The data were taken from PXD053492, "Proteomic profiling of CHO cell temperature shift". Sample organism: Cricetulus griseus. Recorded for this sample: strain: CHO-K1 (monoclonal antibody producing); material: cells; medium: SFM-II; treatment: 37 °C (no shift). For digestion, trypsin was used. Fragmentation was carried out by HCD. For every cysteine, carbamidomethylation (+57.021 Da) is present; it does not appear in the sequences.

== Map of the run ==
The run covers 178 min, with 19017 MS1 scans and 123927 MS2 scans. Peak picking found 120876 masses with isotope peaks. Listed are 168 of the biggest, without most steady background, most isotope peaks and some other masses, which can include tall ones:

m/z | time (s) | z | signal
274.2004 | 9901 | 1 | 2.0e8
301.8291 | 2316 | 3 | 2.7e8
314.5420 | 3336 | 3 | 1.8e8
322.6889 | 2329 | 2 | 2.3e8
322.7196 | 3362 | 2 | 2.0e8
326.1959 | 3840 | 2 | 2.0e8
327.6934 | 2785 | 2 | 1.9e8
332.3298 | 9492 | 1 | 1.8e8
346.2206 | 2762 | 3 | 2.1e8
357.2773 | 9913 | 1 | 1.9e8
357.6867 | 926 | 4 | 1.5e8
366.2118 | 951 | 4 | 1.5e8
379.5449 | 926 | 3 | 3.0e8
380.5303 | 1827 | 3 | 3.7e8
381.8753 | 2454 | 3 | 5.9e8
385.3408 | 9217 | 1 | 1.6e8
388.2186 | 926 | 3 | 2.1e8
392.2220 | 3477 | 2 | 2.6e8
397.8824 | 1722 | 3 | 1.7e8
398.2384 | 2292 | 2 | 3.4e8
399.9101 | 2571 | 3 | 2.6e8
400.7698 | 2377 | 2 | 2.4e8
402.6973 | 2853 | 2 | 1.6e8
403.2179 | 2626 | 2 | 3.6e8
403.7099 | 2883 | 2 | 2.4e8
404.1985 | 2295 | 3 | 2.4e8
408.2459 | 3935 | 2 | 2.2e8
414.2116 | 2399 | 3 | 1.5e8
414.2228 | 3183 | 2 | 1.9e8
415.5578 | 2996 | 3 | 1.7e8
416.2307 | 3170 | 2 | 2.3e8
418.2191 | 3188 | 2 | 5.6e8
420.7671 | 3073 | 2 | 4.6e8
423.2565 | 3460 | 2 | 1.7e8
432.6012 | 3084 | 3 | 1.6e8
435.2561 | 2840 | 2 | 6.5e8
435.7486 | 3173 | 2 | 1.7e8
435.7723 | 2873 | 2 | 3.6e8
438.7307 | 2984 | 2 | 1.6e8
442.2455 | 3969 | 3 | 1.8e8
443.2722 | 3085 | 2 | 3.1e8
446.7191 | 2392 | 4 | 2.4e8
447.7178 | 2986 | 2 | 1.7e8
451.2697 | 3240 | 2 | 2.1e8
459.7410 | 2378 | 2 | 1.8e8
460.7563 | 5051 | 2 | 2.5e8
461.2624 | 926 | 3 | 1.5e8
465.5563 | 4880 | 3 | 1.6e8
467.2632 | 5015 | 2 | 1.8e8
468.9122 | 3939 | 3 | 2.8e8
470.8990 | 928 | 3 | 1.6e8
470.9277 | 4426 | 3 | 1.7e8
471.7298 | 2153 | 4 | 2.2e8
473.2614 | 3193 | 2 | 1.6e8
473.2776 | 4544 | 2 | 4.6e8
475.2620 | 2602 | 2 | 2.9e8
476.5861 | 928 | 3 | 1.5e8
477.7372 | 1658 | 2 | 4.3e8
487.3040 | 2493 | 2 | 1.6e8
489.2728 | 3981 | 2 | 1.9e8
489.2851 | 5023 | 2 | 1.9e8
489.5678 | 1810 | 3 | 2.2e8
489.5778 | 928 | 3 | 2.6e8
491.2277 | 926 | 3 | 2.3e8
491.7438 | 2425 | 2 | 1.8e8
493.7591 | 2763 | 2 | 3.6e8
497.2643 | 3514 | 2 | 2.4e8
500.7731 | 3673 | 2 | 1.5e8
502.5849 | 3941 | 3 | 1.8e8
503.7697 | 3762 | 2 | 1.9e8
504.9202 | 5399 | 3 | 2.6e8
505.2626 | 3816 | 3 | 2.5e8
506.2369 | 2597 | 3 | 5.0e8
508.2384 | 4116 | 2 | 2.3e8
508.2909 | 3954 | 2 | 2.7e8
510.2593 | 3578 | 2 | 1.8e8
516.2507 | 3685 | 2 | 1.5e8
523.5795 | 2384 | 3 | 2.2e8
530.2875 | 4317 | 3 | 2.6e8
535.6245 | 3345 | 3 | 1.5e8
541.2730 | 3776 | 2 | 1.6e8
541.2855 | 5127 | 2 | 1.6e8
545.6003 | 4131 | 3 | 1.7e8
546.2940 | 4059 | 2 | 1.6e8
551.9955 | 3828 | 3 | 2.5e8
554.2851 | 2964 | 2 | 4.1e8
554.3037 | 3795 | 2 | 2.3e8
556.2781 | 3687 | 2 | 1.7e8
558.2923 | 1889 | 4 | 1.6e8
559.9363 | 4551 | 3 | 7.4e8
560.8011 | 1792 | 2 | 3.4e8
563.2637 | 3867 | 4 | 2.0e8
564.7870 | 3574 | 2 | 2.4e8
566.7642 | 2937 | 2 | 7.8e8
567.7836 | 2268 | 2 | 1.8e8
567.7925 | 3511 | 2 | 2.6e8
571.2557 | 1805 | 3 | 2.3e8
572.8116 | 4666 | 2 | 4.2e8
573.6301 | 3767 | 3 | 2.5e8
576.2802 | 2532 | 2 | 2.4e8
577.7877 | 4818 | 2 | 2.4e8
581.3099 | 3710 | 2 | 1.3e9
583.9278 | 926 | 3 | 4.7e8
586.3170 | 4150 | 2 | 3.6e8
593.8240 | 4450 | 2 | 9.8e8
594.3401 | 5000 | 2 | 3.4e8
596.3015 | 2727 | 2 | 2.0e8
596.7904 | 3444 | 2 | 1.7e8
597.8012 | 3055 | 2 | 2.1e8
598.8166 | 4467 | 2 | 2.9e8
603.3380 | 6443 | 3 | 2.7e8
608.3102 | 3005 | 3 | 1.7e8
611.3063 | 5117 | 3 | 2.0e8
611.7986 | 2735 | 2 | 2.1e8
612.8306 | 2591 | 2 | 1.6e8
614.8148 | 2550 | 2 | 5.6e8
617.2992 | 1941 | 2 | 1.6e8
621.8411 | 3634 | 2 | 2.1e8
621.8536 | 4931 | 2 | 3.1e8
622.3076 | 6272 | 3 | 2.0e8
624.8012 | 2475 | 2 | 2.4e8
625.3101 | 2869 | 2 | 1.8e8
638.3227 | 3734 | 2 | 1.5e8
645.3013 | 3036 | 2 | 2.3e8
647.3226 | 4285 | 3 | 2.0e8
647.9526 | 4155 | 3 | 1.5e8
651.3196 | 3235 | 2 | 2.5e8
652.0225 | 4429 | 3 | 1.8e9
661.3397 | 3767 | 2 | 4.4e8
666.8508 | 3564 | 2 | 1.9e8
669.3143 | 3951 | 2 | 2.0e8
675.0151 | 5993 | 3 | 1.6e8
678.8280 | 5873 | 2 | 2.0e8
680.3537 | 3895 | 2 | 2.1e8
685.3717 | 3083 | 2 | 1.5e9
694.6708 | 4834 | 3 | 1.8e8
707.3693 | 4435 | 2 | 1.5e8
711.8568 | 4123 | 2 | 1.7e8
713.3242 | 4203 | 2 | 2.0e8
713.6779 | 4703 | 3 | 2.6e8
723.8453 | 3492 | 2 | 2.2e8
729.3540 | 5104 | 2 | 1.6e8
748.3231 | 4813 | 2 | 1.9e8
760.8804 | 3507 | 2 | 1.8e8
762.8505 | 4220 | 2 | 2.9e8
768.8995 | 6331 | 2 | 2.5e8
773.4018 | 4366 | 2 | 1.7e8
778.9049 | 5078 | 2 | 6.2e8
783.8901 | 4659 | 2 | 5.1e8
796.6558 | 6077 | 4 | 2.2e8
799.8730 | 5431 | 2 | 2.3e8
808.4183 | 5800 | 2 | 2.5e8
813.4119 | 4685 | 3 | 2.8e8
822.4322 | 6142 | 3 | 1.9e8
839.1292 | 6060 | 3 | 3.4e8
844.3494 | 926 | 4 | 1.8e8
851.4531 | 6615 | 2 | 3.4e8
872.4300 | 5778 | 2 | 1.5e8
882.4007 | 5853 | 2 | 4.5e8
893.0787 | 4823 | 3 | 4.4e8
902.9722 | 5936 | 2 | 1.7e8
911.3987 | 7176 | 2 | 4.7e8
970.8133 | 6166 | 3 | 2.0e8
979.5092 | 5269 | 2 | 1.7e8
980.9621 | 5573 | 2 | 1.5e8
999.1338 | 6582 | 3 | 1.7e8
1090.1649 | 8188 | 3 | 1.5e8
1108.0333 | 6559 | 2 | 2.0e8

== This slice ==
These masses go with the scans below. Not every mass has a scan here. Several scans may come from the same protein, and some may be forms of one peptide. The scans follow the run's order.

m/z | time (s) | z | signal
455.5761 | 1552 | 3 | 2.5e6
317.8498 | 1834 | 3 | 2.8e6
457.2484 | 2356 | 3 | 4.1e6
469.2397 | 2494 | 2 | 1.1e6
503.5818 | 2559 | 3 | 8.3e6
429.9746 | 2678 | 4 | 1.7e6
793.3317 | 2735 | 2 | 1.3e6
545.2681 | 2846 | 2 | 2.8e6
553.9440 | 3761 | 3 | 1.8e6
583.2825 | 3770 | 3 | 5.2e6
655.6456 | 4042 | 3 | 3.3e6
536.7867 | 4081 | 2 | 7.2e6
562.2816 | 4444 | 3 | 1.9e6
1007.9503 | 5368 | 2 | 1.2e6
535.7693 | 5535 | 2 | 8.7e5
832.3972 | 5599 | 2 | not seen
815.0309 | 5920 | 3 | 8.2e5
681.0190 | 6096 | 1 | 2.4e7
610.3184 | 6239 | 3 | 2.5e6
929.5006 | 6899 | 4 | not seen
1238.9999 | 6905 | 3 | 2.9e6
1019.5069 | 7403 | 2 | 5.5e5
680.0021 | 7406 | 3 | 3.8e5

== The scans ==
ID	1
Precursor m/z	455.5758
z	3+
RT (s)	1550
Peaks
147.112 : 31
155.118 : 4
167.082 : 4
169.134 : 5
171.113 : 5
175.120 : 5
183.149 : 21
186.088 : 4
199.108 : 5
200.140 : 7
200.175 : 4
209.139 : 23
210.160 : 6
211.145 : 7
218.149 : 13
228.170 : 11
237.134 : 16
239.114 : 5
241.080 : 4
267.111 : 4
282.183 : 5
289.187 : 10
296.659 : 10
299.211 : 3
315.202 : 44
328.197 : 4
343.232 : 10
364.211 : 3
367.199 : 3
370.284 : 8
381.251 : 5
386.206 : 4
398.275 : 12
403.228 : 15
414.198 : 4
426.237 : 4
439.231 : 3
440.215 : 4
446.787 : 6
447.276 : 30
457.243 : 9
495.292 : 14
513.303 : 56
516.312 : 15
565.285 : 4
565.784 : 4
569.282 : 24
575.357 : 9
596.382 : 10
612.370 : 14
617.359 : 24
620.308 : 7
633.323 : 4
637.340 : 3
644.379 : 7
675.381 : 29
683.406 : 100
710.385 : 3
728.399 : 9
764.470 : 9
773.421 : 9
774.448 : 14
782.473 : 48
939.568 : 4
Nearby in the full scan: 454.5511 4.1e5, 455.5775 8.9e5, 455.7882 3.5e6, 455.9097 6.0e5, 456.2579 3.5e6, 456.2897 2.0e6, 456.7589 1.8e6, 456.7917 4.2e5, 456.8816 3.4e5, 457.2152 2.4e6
Matched peaks: y1 at 147.112, y2 at 218.149, y3 at 289.187, y4 at 403.228, y5 at 516.312, y6 at 617.359, b2 at 200.140, b3 at 328.197, b4 at 457.243, b5 at 620.308, y4-17 at 386.206, y7-17 at 728.399, y7-18(2+) at 364.211, b4-18 at 439.231, b4-17 at 440.215, b10-18(2+) at 565.285, b10-17(2+) at 565.784
Peptide: AKQEYQTLNAAK
Confidence in the match: near certain
Source protein: Small ribosomal subunit protein mS27 (Mrps27, G3HIT8)
Probable second peptide in the scan: KVAVPTPAK (2+, m/z 455.79): b2 at 228.170, y3 at 315.202, b4 at 398.275, y5 at 513.303, y6 at 612.370, y7 at 683.406, b8 at 764.470, y8 at 782.473

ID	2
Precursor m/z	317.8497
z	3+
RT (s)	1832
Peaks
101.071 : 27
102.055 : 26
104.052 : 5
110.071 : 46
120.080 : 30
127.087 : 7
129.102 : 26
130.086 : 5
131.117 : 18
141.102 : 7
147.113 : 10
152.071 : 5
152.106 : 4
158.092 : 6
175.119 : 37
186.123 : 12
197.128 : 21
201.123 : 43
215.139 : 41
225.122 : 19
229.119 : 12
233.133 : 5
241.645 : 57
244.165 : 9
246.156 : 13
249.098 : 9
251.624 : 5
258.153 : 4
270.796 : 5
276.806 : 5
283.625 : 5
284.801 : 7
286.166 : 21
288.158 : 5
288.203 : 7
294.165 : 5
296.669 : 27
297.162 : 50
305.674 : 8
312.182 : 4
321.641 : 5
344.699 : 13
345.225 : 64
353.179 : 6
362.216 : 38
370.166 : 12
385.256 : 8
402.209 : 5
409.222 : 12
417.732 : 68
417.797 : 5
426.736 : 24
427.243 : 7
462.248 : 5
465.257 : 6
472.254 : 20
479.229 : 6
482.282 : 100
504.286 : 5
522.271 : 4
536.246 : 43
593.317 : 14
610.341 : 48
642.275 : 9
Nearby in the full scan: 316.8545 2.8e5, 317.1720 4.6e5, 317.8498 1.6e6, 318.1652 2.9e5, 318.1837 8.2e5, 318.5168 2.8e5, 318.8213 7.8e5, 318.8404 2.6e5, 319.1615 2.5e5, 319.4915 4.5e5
Matched peaks: y1 at 175.119, y2 at 288.203, y3 at 345.225, y4 at 482.282, y4(2+) at 241.645, y5 at 610.341, y5(2+) at 305.674, y6(2+) at 362.216, y7(2+) at 426.736, b2 at 229.119, y1-17 at 158.092, y4-17 at 465.257, y4-17(2+) at 233.133, y5-17 at 593.317, y5-17(2+) at 297.162, y7-18(2+) at 417.732, a2 at 201.123, imm. Q at 101.071, imm. E at 102.055, imm. H at 110.071
Peptide: VELQHGLR
Confidence in the match: near certain
Source protein: Small ribosomal subunit protein mS27 (Mrps27, G3HIT8)

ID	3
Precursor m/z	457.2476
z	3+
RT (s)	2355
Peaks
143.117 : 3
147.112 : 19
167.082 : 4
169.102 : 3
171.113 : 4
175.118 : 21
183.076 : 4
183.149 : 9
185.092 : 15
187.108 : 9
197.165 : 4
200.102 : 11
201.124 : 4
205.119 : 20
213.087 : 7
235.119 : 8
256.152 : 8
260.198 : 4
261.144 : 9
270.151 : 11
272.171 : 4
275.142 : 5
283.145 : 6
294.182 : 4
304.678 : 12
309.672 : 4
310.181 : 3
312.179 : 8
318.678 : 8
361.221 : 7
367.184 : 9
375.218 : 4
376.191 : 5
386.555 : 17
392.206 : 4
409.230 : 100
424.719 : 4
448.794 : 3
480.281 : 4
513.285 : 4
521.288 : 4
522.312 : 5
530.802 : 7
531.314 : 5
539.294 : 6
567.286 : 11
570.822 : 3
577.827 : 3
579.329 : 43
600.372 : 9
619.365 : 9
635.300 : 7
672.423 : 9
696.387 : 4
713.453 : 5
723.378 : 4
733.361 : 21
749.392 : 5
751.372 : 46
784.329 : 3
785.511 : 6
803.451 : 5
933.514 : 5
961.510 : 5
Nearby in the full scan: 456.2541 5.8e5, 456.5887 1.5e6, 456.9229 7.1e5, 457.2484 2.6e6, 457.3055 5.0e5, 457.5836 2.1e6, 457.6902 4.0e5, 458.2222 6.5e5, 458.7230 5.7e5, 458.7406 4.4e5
Matched peaks: y1 at 175.118, y2 at 312.179, y3 at 409.230, y3(2+) at 205.119, y4 at 522.312, y5 at 619.365, y5(2+) at 310.181, y7 at 803.451, y8(2+) at 480.281, y9(2+) at 530.802, y10(2+) at 579.329, y10(3+) at 386.555, b2 at 213.087, b5 at 567.286, b7 at 751.372, b7(2+) at 376.191, b8(2+) at 424.719, b9 at 961.510, y3-17 at 392.206, y10-17(2+) at 570.822, b5-18(2+) at 275.142, b7-18 at 733.361, b7-18(2+) at 367.184, a2 at 185.092, a5 at 539.294, a7 at 723.378, a9 at 933.514, int(PH) at 235.119
Peptide: [-17.0265]-QTPTRPSPLPHR
Confidence in the match: near certain
Source protein: KH domain-containing, RNA-binding, signal transduction-associated protein 1 (Khdrbs1, G3H953)

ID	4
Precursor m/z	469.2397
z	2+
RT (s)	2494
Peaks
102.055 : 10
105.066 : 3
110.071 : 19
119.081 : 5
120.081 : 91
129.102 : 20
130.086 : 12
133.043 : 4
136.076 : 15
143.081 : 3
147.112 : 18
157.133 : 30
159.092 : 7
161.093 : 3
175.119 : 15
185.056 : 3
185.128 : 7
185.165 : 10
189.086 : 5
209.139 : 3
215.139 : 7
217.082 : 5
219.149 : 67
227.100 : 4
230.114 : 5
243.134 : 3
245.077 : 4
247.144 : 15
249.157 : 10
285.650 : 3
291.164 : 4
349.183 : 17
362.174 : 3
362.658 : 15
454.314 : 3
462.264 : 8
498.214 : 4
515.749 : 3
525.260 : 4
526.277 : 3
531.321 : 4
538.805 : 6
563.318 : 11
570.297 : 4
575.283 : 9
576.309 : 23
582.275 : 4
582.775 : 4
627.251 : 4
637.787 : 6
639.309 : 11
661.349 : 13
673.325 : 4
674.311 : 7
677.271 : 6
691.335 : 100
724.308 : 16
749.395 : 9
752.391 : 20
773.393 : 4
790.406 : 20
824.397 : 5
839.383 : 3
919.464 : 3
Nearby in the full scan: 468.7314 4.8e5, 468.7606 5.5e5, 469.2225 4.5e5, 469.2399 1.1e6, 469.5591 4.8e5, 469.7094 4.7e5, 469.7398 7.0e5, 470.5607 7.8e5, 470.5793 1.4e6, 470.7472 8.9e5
Matched peaks: y1 at 175.119, y3 at 349.183, y4 at 462.264, y5 at 576.309, y6 at 691.335, y7 at 790.406, b2 at 247.144, b3 at 362.174, y6-18 at 673.325, y6-17 at 674.311, a2 at 219.149, imm. F at 120.081
Peptide: FVDNISSR
Confidence in the match: near certain
Source protein: Small ribosomal subunit protein mS27 (Mrps27, G3HIT8)

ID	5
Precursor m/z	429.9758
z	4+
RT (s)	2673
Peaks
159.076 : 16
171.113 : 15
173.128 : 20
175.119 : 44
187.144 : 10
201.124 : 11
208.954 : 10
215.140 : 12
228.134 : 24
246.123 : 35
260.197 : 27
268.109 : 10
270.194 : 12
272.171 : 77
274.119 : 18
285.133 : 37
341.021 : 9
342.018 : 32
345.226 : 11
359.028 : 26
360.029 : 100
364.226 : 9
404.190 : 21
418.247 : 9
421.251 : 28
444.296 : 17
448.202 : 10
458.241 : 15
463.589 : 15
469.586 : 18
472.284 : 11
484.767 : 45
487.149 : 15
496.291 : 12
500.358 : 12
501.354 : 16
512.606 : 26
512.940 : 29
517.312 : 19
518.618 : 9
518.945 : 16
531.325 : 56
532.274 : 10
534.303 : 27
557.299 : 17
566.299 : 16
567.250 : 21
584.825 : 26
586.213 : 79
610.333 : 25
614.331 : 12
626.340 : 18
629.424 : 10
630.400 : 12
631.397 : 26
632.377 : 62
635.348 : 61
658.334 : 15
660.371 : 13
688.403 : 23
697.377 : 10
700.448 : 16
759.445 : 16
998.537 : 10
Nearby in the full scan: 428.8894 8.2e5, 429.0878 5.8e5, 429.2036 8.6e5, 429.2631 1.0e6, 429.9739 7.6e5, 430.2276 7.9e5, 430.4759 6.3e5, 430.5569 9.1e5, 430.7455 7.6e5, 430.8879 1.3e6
Matched peaks: y1 at 175.119, y2 at 272.171, y4 at 458.241, y9(2+) at 484.767, y10(2+) at 534.303, y11(2+) at 584.825, y12(2+) at 635.348, y13(3+) at 469.586, y14(3+) at 518.618, b3 at 448.202, y6-18 at 610.333, y12-18(2+) at 626.340, int(GLG) at 228.134
Peptide: YFHTTVSRPGLGEPR
Confidence in the match: near certain
Source protein: MHC class I antigen Hm1-C5 (Q8MHC1)

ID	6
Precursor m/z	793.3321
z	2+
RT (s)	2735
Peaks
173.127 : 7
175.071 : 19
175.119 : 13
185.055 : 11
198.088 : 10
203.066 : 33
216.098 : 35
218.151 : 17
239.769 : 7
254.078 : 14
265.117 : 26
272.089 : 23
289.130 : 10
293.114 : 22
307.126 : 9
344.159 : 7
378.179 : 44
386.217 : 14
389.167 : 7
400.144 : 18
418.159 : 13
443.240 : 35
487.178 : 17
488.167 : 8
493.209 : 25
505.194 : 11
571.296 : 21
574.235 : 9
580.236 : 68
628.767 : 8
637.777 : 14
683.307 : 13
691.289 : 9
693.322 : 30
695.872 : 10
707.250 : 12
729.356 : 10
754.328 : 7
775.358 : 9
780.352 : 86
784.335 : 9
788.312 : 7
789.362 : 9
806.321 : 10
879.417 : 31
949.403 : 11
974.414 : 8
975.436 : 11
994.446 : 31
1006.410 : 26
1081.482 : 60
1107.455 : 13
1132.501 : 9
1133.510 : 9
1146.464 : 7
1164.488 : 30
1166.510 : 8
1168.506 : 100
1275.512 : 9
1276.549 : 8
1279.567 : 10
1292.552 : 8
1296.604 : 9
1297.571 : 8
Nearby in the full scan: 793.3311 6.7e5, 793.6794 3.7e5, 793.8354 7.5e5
Matched peaks: y2 at 218.151, y3 at 378.179, y4 at 493.209, y5 at 580.236, y6 at 693.322, y7 at 780.352, y8 at 879.417, y9 at 994.446, y10 at 1081.482, y11 at 1168.506, b2 at 203.066, b4 at 418.159, b5 at 505.194, b7 at 707.250, b8 at 806.321, y12-17 at 1279.567, y13-18(2+) at 683.307, b2-18 at 185.055, b3-18 at 272.089, b4-18 at 400.144, b5-18 at 487.178, b5-17 at 488.167, b8-18 at 788.312, a2 at 175.071, p-18(2+) at 784.335, int(SQ-18) at 198.088, int(SQ) at 216.098, int(CK) at 289.130, int(SSDV) at 389.167
Peptide: DSSQSSDVSLSDCKA
Confidence in the match: near certain
Source protein: MHC class I antigen Hm1-C5 (Q8MHC1)

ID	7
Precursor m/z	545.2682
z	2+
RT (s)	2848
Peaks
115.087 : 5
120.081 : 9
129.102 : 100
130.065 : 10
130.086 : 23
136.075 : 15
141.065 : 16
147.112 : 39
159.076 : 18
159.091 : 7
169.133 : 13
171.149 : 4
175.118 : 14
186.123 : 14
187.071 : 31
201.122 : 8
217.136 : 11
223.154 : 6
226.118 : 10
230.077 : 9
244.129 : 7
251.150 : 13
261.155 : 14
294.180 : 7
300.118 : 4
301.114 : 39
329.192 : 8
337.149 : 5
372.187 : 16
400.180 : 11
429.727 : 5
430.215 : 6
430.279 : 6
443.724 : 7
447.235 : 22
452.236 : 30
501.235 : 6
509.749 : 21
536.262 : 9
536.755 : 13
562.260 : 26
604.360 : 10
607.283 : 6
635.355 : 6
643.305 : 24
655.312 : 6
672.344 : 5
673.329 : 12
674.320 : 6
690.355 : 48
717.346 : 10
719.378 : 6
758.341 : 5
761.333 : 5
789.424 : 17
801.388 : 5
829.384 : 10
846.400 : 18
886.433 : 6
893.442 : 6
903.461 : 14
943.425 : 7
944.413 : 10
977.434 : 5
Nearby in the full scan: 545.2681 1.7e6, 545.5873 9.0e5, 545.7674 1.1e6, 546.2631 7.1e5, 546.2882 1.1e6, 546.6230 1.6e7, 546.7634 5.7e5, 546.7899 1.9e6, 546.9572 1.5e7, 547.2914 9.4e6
Matched peaks: y1 at 147.112, y2 at 261.155, b7 at 829.384, b8 at 943.425, y1-18 at 129.102, y1-17 at 130.086, y2-17 at 244.129, y8-17 at 944.413, b5-17 at 562.260, a7 at 801.388, p-18(2+) at 536.262, p-17(2+) at 536.755, imm. Y at 136.075
Peptide: KSEPHYSNK
Confidence in the match: very likely
Source protein: Uncharacterized protein (A0A8C2M2Y9)

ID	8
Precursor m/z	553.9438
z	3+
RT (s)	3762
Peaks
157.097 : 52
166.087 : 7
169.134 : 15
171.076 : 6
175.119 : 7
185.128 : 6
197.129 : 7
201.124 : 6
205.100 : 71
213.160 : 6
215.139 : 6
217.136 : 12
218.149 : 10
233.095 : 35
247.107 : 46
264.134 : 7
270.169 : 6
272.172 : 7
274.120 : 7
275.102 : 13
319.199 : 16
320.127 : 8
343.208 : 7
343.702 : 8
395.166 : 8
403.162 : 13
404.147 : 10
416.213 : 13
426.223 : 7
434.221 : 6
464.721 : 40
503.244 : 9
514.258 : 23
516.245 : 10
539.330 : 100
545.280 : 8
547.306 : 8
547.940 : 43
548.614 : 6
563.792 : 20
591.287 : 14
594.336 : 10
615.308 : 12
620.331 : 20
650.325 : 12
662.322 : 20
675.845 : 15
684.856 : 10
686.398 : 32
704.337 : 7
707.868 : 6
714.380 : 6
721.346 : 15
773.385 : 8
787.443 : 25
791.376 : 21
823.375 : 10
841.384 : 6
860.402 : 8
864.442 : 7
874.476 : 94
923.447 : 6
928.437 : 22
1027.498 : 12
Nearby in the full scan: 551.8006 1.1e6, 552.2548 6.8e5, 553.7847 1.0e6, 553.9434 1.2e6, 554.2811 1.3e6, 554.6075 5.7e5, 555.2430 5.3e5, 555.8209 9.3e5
Matched peaks: y2 at 218.149, y3 at 319.199, y4 at 434.221, y5 at 547.306, y7 at 791.376, y8 at 928.437, y8(2+) at 464.721, y9 at 1027.498, y9(2+) at 514.258, y10(2+) at 563.792, y11(2+) at 620.331, y12(2+) at 684.856, y2-17 at 201.124, y4-18 at 416.213, y12-18(2+) at 675.845, b2-18 at 274.120, b2-17 at 275.102, b3-18 at 403.162, b3-17 at 404.147, b4-18 at 516.245, b5-18 at 615.308, b6-18 at 714.380, b7-18(2+) at 426.223, b11-18(2+) at 662.322, a2 at 264.134, p-18(3+) at 547.940
Peptide: QYELVVHEDIDTAK
Confidence in the match: near certain
Source protein: NADPH--cytochrome P450 reductase (POR, A0A8C2ML29)

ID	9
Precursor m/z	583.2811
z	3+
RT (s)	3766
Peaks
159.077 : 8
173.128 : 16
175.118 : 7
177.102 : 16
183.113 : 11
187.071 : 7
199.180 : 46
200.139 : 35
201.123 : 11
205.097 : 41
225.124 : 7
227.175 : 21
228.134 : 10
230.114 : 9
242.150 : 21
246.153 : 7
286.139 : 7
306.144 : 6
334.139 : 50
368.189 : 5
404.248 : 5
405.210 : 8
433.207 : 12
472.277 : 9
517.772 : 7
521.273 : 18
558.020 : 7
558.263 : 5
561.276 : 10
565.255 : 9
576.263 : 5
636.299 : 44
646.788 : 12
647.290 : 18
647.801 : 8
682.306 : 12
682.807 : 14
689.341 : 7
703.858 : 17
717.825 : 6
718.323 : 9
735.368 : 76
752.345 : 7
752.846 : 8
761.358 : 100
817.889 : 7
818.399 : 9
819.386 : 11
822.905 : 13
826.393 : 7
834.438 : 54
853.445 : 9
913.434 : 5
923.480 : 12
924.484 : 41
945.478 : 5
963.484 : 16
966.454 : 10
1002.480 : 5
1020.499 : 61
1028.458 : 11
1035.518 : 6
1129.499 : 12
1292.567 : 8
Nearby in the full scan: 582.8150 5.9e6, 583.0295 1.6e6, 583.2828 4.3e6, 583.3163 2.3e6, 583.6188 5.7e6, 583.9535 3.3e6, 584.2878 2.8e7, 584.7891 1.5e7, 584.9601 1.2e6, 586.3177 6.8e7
Matched peaks: y1 at 175.118, y2 at 246.153, y4 at 561.276, y5 at 689.341, y6 at 826.393, y7 at 913.434, y8 at 1028.458, y9 at 1129.499, y9(2+) at 565.255, y10 at 1292.567, y10(2+) at 646.788, y11(2+) at 682.306, y12(2+) at 717.825, y14(2+) at 817.889, b2 at 227.175, y13-18(2+) at 752.345, a2 at 199.180, y10(2+) M+1 at 647.290, y11(2+) M+1 at 682.807, y12(2+) M+1 at 718.323, y13-18(2+) M+1 at 752.846
Peptide: LLSAAYTDSHQWEAR
Confidence in the match: near certain
Source protein: Small ribosomal subunit protein mS27 (Mrps27, G3HIT8)

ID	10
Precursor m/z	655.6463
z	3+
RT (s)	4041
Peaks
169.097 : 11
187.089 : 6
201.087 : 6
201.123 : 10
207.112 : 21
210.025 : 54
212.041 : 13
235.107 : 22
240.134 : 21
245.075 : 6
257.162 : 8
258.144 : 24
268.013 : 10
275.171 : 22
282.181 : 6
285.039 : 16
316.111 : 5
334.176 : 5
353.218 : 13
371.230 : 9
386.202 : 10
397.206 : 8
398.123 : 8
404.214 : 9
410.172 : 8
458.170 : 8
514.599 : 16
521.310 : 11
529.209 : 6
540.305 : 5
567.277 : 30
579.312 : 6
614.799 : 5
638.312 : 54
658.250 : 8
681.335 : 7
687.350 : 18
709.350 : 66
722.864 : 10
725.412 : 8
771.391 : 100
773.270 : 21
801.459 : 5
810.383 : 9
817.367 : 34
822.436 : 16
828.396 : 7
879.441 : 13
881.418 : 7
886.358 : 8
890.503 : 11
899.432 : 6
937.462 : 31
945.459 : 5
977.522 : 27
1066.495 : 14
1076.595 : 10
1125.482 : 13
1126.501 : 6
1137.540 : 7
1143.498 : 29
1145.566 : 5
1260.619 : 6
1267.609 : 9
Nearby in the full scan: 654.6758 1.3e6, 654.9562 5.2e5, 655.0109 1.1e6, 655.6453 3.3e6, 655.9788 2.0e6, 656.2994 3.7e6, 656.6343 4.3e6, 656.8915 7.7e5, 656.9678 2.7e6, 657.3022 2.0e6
Matched peaks: y2 at 275.171, y3 at 404.214, y4 at 567.277, y5 at 638.312, y6 at 709.350, y7 at 822.436, y8 at 937.462, y9 at 1066.495, y10 at 1137.540, b2 at 258.144, b3 at 371.230, b7 at 828.396, b8 at 899.432, b10 at 1143.498, y2-18 at 257.162, y3-18 at 386.202, b2-18 at 240.134, b3-18 at 353.218, b5-18 at 521.310, b6-18 at 681.335, b7-18 at 810.383, b8-18 at 881.418, b10-18 at 1125.482, int(PA) at 169.097, int(EA) at 201.087, int(AY-28) at 207.112, int(AY) at 235.107, int(ED) at 245.075, int(LPA) at 282.181, int(AED) at 316.111, int(PACE) at 458.170, int(PACEA) at 529.209, int(PACEAE) at 658.250
Peptide: EKLPACEAEDLAAYEQK
Confidence in the match: near certain
Source protein: Small ribosomal subunit protein mS27 (Mrps27, G3HIT8)

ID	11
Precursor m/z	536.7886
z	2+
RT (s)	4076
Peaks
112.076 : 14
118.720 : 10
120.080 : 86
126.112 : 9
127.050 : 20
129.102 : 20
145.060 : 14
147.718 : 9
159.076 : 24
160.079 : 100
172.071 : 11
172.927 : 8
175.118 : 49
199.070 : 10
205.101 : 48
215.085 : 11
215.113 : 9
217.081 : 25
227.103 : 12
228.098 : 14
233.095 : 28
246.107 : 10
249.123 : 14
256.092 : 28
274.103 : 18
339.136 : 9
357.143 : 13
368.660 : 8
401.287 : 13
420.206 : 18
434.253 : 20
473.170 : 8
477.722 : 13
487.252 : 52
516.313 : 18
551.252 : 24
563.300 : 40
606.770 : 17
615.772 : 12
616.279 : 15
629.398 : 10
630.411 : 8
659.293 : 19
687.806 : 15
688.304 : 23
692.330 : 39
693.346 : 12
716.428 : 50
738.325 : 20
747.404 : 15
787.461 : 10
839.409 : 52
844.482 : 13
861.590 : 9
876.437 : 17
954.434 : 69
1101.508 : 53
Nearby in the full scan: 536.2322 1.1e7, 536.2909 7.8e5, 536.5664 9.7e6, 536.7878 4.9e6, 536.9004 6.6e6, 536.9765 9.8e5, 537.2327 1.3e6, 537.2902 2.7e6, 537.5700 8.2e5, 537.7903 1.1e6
Matched peaks: y1 at 175.118, y3 at 401.287, y4 at 516.313, y5 at 629.398, y6 at 716.428, y7 at 787.461, y8 at 844.482, b3 at 172.071, b6-18 at 339.136
Peptide: GGGGGASLDLLR
Confidence in the match: very likely
Source protein: Large ribosomal subunit protein uL15m (Mrpl15, A0A3L7I9A7)

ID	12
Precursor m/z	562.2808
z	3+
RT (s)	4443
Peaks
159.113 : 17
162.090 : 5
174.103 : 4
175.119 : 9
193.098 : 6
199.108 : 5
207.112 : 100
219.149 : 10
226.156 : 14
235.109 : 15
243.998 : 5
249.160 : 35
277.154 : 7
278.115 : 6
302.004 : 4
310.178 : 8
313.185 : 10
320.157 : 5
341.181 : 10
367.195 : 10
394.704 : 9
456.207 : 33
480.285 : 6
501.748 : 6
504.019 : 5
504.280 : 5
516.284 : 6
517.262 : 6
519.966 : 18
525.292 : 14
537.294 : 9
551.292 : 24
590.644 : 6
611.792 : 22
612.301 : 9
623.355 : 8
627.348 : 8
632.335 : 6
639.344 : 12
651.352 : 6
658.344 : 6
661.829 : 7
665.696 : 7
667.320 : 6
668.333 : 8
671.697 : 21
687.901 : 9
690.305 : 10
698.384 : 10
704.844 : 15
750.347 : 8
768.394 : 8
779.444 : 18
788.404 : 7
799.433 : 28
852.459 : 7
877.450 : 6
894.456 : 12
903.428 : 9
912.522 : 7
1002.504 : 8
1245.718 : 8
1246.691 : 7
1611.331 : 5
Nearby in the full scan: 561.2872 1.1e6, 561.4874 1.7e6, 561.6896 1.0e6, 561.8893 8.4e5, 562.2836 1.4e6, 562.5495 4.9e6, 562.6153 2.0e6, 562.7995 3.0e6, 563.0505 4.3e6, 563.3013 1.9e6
Matched peaks: y1 at 175.119, y5 at 651.352, y6 at 788.404, y6(2+) at 394.704, y7 at 903.428, y8 at 1002.504, y8(2+) at 501.748, y10(2+) at 611.792, y12(2+) at 704.844, b2 at 277.154, a2 at 249.160
Peptide: YISVGYVDHTEFVR
Confidence in the match: near certain
Source protein: a variant or close relative of MHC class I antigen Hm1-C5 (Q8MHC1)

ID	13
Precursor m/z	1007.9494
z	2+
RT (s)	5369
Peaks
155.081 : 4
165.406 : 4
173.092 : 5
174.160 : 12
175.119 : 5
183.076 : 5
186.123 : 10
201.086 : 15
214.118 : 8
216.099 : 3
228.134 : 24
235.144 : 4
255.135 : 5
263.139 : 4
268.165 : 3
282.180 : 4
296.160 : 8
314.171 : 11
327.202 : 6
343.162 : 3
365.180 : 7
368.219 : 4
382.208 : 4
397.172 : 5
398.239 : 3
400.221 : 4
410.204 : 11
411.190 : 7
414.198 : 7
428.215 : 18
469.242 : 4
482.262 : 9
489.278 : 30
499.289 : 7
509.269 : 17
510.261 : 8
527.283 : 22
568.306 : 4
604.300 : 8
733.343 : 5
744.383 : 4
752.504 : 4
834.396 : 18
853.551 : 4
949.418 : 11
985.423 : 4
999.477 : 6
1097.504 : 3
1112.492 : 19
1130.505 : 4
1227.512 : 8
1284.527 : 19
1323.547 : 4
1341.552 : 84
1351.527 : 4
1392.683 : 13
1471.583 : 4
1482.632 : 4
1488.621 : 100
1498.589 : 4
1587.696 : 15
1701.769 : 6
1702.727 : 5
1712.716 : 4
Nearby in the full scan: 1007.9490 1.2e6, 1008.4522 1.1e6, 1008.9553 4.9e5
Matched peaks: y1 at 175.119, y5 at 489.278, y6 at 604.300, y7 at 733.343, y8 at 834.396, y9 at 949.418, y10 at 1112.492, y11 at 1227.512, y12 at 1284.527, y13 at 1341.552, y14 at 1488.621, y15 at 1587.696, b2 at 201.086, b3 at 314.171, b4 at 428.215, b5 at 527.283, y13-18 at 1323.547, y14-17 at 1471.583, b2-18 at 183.076, b3-18 at 296.160, b4-18 at 410.204, b4-17 at 411.190, b5-18 at 509.269, b5-17 at 510.261, a2 at 173.092, a4 at 400.221, a5 at 499.289, int(NV-28) at 186.123, int(NV) at 214.118, int(GTG) at 216.099, int(LN) at 228.134, int(LNV) at 327.202, int(ALNV) at 398.239
Peptide: EALNVFGGDYDTEDGTGVR
Confidence in the match: near certain
Source protein: UDP-glucose 4-epimerase (Gale, A0A9J7K2W2)

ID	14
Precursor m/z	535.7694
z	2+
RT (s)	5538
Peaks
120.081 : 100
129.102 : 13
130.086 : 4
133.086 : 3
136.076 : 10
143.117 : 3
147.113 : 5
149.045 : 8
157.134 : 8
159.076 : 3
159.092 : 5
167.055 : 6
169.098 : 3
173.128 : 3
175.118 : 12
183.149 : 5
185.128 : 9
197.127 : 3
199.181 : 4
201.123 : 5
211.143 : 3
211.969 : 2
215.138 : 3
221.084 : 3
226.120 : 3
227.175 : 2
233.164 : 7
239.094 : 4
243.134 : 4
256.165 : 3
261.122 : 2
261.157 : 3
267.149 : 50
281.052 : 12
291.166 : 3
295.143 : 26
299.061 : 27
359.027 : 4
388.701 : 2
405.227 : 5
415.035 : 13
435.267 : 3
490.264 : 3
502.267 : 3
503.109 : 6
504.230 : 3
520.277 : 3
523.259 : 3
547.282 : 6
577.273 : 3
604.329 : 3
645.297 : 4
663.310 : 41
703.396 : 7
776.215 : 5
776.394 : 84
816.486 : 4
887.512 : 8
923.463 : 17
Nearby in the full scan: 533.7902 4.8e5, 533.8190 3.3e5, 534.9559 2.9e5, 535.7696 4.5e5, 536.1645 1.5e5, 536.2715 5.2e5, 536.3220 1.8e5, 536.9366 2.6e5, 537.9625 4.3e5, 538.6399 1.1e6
Matched peaks: y1 at 175.118, y3 at 405.227, y5 at 663.310, y6 at 776.394, y6(2+) at 388.701, y7 at 923.463, b2 at 295.143, y5-18 at 645.297, a2 at 267.149, int(IE-28) at 215.138, int(FI-28) at 233.164, int(IE) at 243.134, int(FI) at 261.157, imm. F at 120.081
Peptide: FFIEEMVR
Confidence in the match: near certain
Source protein: UDP-glucose 4-epimerase (Gale, A0A9J7K2W2)

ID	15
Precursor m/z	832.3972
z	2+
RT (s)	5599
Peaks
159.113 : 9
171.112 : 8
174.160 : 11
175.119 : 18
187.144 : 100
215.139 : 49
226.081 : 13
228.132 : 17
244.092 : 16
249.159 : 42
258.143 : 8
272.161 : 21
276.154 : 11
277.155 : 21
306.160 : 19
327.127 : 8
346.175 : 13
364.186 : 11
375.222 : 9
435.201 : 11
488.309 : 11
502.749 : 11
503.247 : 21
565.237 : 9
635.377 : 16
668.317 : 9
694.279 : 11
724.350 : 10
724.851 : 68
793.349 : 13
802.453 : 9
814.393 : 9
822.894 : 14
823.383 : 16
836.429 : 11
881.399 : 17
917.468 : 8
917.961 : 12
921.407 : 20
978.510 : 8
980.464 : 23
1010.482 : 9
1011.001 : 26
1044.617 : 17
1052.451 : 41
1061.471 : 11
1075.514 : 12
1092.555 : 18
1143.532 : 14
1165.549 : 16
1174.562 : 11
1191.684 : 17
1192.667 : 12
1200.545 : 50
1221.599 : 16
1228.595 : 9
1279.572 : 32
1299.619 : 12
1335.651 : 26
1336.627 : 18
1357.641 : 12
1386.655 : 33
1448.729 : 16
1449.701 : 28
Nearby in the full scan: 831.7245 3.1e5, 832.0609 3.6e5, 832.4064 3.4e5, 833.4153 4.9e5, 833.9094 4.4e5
Matched peaks: y1 at 175.119, y7 at 881.399, y8 at 980.464, y9 at 1143.532, y10 at 1200.545, y11 at 1299.619, y12 at 1386.655, b2 at 277.155, b3 at 364.186, b3-18 at 346.175, a2 at 249.159, p-18(2+) at 822.894, p-17(2+) at 823.383
Peptide: YISVGYVDDTEFVR isolated at M+1
Confidence in the match: very likely
Source protein: MHC class I antigen Hm1-C5 (Q8MHC1)

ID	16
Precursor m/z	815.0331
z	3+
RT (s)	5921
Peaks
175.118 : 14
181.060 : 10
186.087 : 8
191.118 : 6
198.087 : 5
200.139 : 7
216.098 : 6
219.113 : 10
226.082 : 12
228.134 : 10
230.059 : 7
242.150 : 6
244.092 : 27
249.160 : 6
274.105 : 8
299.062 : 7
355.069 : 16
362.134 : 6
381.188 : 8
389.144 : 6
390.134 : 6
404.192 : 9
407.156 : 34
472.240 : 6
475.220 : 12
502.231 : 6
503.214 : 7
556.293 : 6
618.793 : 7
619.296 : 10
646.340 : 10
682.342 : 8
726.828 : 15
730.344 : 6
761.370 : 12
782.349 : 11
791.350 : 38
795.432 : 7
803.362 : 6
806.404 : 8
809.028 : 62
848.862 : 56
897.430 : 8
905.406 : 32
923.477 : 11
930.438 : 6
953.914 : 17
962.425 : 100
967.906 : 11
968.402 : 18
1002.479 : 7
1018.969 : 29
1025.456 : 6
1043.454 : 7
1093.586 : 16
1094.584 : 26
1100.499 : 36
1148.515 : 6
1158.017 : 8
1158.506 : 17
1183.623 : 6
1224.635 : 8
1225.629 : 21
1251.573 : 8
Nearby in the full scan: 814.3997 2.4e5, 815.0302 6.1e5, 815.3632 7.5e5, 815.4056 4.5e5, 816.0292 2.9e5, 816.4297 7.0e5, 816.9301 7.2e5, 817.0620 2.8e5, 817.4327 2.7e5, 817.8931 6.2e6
Matched peaks: y1 at 175.118, y4 at 646.340, y5 at 761.370, y5(2+) at 381.188, y10(2+) at 618.793, y12(2+) at 726.828, y13(2+) at 791.350, y14(2+) at 848.862, y15(2+) at 905.406, y16(2+) at 962.425, y17(2+) at 1018.969, y18(2+) at 1100.499, y19(2+) at 1158.017, b2 at 244.092, b3 at 407.156, y9-17 at 1148.515, y13-18(2+) at 782.349, y16-17(2+) at 953.914, b2-18 at 226.082, b3-18 at 389.144, b3-17 at 390.134, b4-18 at 502.231, b4-17 at 503.214, b6-17 at 730.344, a2 at 216.098, p-18(3+) at 809.028, int(IN-28) at 200.139, int(IN) at 228.134, y10(2+) M+1 at 619.296
Peptide: QDYINLDESEAAAFDDEWRR
Confidence in the match: near certain
Source protein: Myeloid leukemia factor 2 (Mlf2, A0A8C2LSW3)
Probable second peptide in the scan: FAGQMGIQLFETSAK (2+, m/z 814.41): b2 at 219.113, b4 at 404.192, y6 at 682.342, y8 at 923.477, y10 at 1093.586, y11 at 1224.635

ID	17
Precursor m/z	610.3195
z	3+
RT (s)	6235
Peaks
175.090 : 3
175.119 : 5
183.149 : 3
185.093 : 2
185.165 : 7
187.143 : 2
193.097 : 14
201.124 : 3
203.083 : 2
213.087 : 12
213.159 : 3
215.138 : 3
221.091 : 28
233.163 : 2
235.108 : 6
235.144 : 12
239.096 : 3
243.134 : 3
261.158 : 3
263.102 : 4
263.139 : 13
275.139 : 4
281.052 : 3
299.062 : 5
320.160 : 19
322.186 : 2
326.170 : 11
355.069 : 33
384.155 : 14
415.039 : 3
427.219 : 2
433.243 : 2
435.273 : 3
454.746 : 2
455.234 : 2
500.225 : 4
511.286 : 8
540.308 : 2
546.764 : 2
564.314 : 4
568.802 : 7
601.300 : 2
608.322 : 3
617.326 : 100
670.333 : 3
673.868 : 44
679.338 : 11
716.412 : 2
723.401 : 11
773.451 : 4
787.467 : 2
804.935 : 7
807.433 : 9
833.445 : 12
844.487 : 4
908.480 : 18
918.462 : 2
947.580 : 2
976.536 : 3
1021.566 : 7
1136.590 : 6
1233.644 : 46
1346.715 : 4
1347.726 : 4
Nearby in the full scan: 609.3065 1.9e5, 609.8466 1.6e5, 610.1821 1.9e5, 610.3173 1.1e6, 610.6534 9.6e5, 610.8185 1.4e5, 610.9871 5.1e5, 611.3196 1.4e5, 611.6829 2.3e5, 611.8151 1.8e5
Matched peaks: y1 at 175.119, y2 at 322.186, y3 at 435.273, y4 at 564.314, y5 at 679.338, y6 at 807.433, y7 at 908.480, y7(2+) at 454.746, y8 at 1021.566, y8(2+) at 511.286, y9 at 1136.590, y9(2+) at 568.802, y10 at 1233.644, y10(2+) at 617.326, y11(2+) at 673.868, y12(2+) at 723.401, y13(2+) at 804.935, y14(2+) at 833.445, b2 at 221.091, b3 at 384.155, y10-18(2+) at 608.322, b2-18 at 203.083, a2 at 193.097, int(PD-28) at 185.093, int(VL-28) at 185.165, int(IT-28) at 187.143, int(PD) at 213.087, int(VL) at 213.159, int(IT) at 215.138, int(LF-28) at 233.163, int(YV-28) at 235.144, int(EL) at 243.134, int(LF) at 261.158, int(YV) at 263.139, int(GYV) at 320.160, int(LPD) at 326.170, int(PDIT) at 427.219, int(GYVL) at 433.243
Peptide: YGYVLPDITKDELFR
Confidence in the match: near certain
Source protein: Large ribosomal subunit protein uL15m (Mrpl15, A0A3L7I9A7)

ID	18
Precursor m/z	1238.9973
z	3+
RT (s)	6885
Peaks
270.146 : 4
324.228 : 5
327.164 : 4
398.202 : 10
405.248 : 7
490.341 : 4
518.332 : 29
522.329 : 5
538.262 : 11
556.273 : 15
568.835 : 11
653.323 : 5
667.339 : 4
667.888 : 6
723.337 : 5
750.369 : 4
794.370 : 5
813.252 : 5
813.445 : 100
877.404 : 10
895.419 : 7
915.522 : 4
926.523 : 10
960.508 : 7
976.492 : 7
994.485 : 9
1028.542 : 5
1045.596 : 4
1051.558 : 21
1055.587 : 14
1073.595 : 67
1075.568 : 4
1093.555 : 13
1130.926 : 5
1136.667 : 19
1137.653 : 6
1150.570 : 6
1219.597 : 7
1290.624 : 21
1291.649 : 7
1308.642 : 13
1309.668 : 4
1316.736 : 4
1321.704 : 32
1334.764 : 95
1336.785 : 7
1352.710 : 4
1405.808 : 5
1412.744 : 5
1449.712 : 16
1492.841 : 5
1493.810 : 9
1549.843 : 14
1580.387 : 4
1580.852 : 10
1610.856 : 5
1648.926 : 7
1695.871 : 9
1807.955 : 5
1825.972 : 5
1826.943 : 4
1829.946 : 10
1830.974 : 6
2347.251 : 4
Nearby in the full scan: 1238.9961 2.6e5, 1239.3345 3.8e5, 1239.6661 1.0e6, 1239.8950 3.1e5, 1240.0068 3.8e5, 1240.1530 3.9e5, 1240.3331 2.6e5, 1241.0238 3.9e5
Matched peaks: y9 at 813.445, y10 at 926.523, y12 at 1136.667, y12(2+) at 568.835, y14 at 1334.764, y14(2+) at 667.888, y15 at 1405.808, y16 at 1492.841, y17 at 1549.843, y18 at 1648.926, y29(2+) at 1321.704, y34(2+) at 1580.387, b4 at 327.164, b6 at 556.273, b7 at 653.323, b8 at 750.369, b10 at 960.508, b11 at 1073.595, y14-18 at 1316.736, b6-18 at 538.262, b11-18 at 1055.587, a11 at 1045.596, int(PAT) at 270.146, int(PLL) at 324.228, int(PATQ) at 398.202, int(PPPL) at 405.248, int(PPPLL) at 518.332, int(PTPLL) at 522.329
Peptide: ASPATQPPPLLPPSATGPDATVVGSAPTPLLPPSATAAAK
Confidence in the match: very likely
Source protein: KH domain-containing, RNA-binding, signal transduction-associated protein 1 (Khdrbs1, G3H953)

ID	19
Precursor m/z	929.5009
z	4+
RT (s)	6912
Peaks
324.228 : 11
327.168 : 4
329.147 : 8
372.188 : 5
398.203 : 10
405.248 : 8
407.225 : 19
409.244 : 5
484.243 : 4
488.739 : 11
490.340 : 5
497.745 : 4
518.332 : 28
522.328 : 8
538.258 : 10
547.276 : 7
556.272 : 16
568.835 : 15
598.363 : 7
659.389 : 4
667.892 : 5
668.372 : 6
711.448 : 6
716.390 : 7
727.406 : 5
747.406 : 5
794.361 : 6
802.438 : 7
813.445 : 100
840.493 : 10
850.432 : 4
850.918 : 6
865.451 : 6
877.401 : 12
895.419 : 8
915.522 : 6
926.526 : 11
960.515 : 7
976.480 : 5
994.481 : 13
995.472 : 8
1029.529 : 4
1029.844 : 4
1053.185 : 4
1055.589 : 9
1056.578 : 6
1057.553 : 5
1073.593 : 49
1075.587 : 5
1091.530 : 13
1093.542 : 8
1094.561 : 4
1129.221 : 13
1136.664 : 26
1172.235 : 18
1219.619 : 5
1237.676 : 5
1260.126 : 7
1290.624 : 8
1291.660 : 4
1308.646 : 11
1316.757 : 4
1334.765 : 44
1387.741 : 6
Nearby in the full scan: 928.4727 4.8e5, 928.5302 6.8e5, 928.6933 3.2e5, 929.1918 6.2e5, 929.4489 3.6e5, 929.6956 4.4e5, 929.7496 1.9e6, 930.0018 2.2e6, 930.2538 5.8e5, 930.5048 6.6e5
Same neutral mass as scan 18, in a different charge state and at about the same time. The peaks in common include that scan's b10, b11, y9, y10, y12, y12(2+), y14 and y14(2+).
Matched peaks: y8 at 716.390, y9 at 813.445, y9(2+) at 407.225, y10 at 926.526, y12 at 1136.664, y12(2+) at 568.835, y14 at 1334.765, y14(2+) at 667.892, b4 at 327.168, b6 at 556.272, b10 at 960.515, b11 at 1073.593, y14-18 at 1316.757, b6-18 at 538.258, b11-18 at 1055.589, b11-17 at 1056.578, int(PLL) at 324.228, int(PATQ) at 398.203, int(PPPL) at 405.248, int(PTPL) at 409.244, int(PPPLL) at 518.332, int(PTPLL) at 522.328
Peptide: ASPATQPPPLLPPSATGPDATVVGSAPTPLLPPSATAAAK
Confidence in the match: toss-up
Source protein: KH domain-containing, RNA-binding, signal transduction-associated protein 1 (Khdrbs1, G3H953), if the peptide is right

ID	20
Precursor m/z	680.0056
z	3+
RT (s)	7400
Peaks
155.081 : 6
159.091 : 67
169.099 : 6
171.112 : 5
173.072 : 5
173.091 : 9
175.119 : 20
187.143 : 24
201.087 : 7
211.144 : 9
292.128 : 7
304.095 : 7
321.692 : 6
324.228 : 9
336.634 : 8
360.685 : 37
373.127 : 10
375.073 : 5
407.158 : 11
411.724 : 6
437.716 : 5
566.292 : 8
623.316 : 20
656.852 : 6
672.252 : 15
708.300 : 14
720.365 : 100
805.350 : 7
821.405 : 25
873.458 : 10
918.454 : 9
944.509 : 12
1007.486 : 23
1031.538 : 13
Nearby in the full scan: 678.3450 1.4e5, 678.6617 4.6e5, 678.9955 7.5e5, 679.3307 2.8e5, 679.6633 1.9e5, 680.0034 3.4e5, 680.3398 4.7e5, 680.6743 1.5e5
Matched peaks: y1 at 175.119, y4 at 566.292, y5 at 623.316, y6 at 720.365, y6(2+) at 360.685, y7 at 821.405, y8 at 1007.486, b2 at 171.112, b6 at 708.300, b7 at 805.350, b8 at 918.454, b9 at 1031.538, y11-18(2+) at 656.852, int(PG) at 155.081, int(PL) at 211.144, int(YQ) at 292.128, int(PLI) at 324.228, int(YQD) at 407.158, imm. W at 159.091
Peptide: AVYQDMPLIWTPGYLDR
Confidence in the match: near certain
Source protein: Small ribosomal subunit protein mS27 (Mrps27, G3HIT8)

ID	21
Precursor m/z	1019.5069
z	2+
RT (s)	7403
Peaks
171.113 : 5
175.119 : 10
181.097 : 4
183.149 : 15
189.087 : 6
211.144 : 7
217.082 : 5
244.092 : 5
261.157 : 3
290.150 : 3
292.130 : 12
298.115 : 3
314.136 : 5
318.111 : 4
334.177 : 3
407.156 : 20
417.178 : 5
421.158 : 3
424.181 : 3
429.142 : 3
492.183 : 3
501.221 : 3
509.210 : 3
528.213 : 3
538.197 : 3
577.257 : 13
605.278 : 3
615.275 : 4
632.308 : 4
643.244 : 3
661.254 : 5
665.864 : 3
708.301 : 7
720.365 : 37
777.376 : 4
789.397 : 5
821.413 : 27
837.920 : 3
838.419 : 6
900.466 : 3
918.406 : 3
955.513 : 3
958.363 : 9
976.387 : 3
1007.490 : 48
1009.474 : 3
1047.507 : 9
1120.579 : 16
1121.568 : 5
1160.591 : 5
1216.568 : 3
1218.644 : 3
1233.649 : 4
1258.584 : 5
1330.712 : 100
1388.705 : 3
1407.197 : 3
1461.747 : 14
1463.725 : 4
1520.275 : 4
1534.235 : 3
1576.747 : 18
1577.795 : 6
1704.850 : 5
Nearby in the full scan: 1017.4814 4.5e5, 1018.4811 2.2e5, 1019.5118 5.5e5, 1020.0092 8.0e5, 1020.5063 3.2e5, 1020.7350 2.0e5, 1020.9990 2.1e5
The same neutral mass as scan 20, in a different charge state and at about the same time. Shared peaks include scan 20's b2, b6, y1, y6, y7 and y8.
Matched peaks: y1 at 175.119, y2 at 290.150, y6 at 720.365, y7 at 821.413, y8 at 1007.490, y9 at 1120.579, y10 at 1233.649, y11 at 1330.712, y11(2+) at 665.864, y12 at 1461.747, y14 at 1704.850, b2 at 171.113, b3 at 334.177, b5 at 577.257, b6 at 708.301, int(PL-28) at 183.149, int(PL) at 211.144, int(QD) at 244.092, int(YQ) at 292.130, int(YQD) at 407.156, int(YQDM) at 538.197
Peptide: AVYQDMPLIWTPGYLDR
Confidence in the match: near certain
Source protein: Small ribosomal subunit protein mS27 (Mrps27, G3HIT8)

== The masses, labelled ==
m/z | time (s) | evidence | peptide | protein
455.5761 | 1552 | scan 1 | AKQEYQTLNAAK | Mrps27
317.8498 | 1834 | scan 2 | VELQHGLR | Mrps27
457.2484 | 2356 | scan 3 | [-17.0265]-QTPTRPSPLPHR | Khdrbs1
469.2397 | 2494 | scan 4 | FVDNISSR | Mrps27
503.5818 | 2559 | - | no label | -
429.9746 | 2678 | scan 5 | YFHTTVSRPGLGEPR | MHC class I antigen Hm1-C5 (Q8MHC1)
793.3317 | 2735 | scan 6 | DSSQSSDVSLSDCKA | MHC class I antigen Hm1-C5 (Q8MHC1)
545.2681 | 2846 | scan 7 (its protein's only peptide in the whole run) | KSEPHYSNK | Uncharacterized protein (A0A8C2M2Y9) (rests on one peptide)
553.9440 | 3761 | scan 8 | QYELVVHEDIDTAK | POR
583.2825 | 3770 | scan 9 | LLSAAYTDSHQWEAR | Mrps27
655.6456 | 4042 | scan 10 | EKLPACEAEDLAAYEQK | Mrps27
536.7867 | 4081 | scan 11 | GGGGGASLDLLR | Mrpl15
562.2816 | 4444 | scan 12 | YISVGYVDHTEFVR | a variant or close relative of MHC class I antigen Hm1-C5 (Q8MHC1)
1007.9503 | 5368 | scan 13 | EALNVFGGDYDTEDGTGVR | Gale
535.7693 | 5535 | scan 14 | FFIEEMVR | Gale
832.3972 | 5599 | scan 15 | YISVGYVDDTEFVR isolated at M+1 | MHC class I antigen Hm1-C5 (Q8MHC1)
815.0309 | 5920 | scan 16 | QDYINLDESEAAAFDDEWRR | Mlf2
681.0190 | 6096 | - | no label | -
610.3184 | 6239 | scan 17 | YGYVLPDITKDELFR | Mrpl15
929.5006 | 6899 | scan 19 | ASPATQPPPLLPPSATGPDATVVGSAPTPLLPPSATAAAK (uncertain) | Khdrbs1, if the peptide is right
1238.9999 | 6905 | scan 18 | ASPATQPPPLLPPSATGPDATVVGSAPTPLLPPSATAAAK | Khdrbs1
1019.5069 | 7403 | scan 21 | AVYQDMPLIWTPGYLDR | Mrps27
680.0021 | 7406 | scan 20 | AVYQDMPLIWTPGYLDR | Mrps27

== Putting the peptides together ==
- Scans 1, 2, 4, 9, 10, 20 and 21: 6 peptides of Small ribosomal subunit protein mS27 (Mrps27, G3HIT8). These scans cover residues 29-43, 75-82, 234-258, 363-379 and 401-412 of its 415 residues.
- Scans 3 and 18: 2 peptides of KH domain-containing, RNA-binding, signal transduction-associated protein 1 (Khdrbs1, G3H953). These scans cover residues 32-43 and 57-96 of its 443 residues. Scan 19 may belong here too.
- Scans 5, 6, 12 and 15: 4 peptides of MHC class I antigen Hm1-C5 (Q8MHC1) or of its close relatives.
- Scans 11 and 17: 2 peptides of Large ribosomal subunit protein uL15m (Mrpl15, A0A3L7I9A7). These scans cover residues 7-18 and 241-255 of its 297 residues.
- Scans 13 and 14: 2 peptides of UDP-glucose 4-epimerase (Gale, A0A9J7K2W2). These scans cover residues 178-185 and 237-255 of its 364 residues.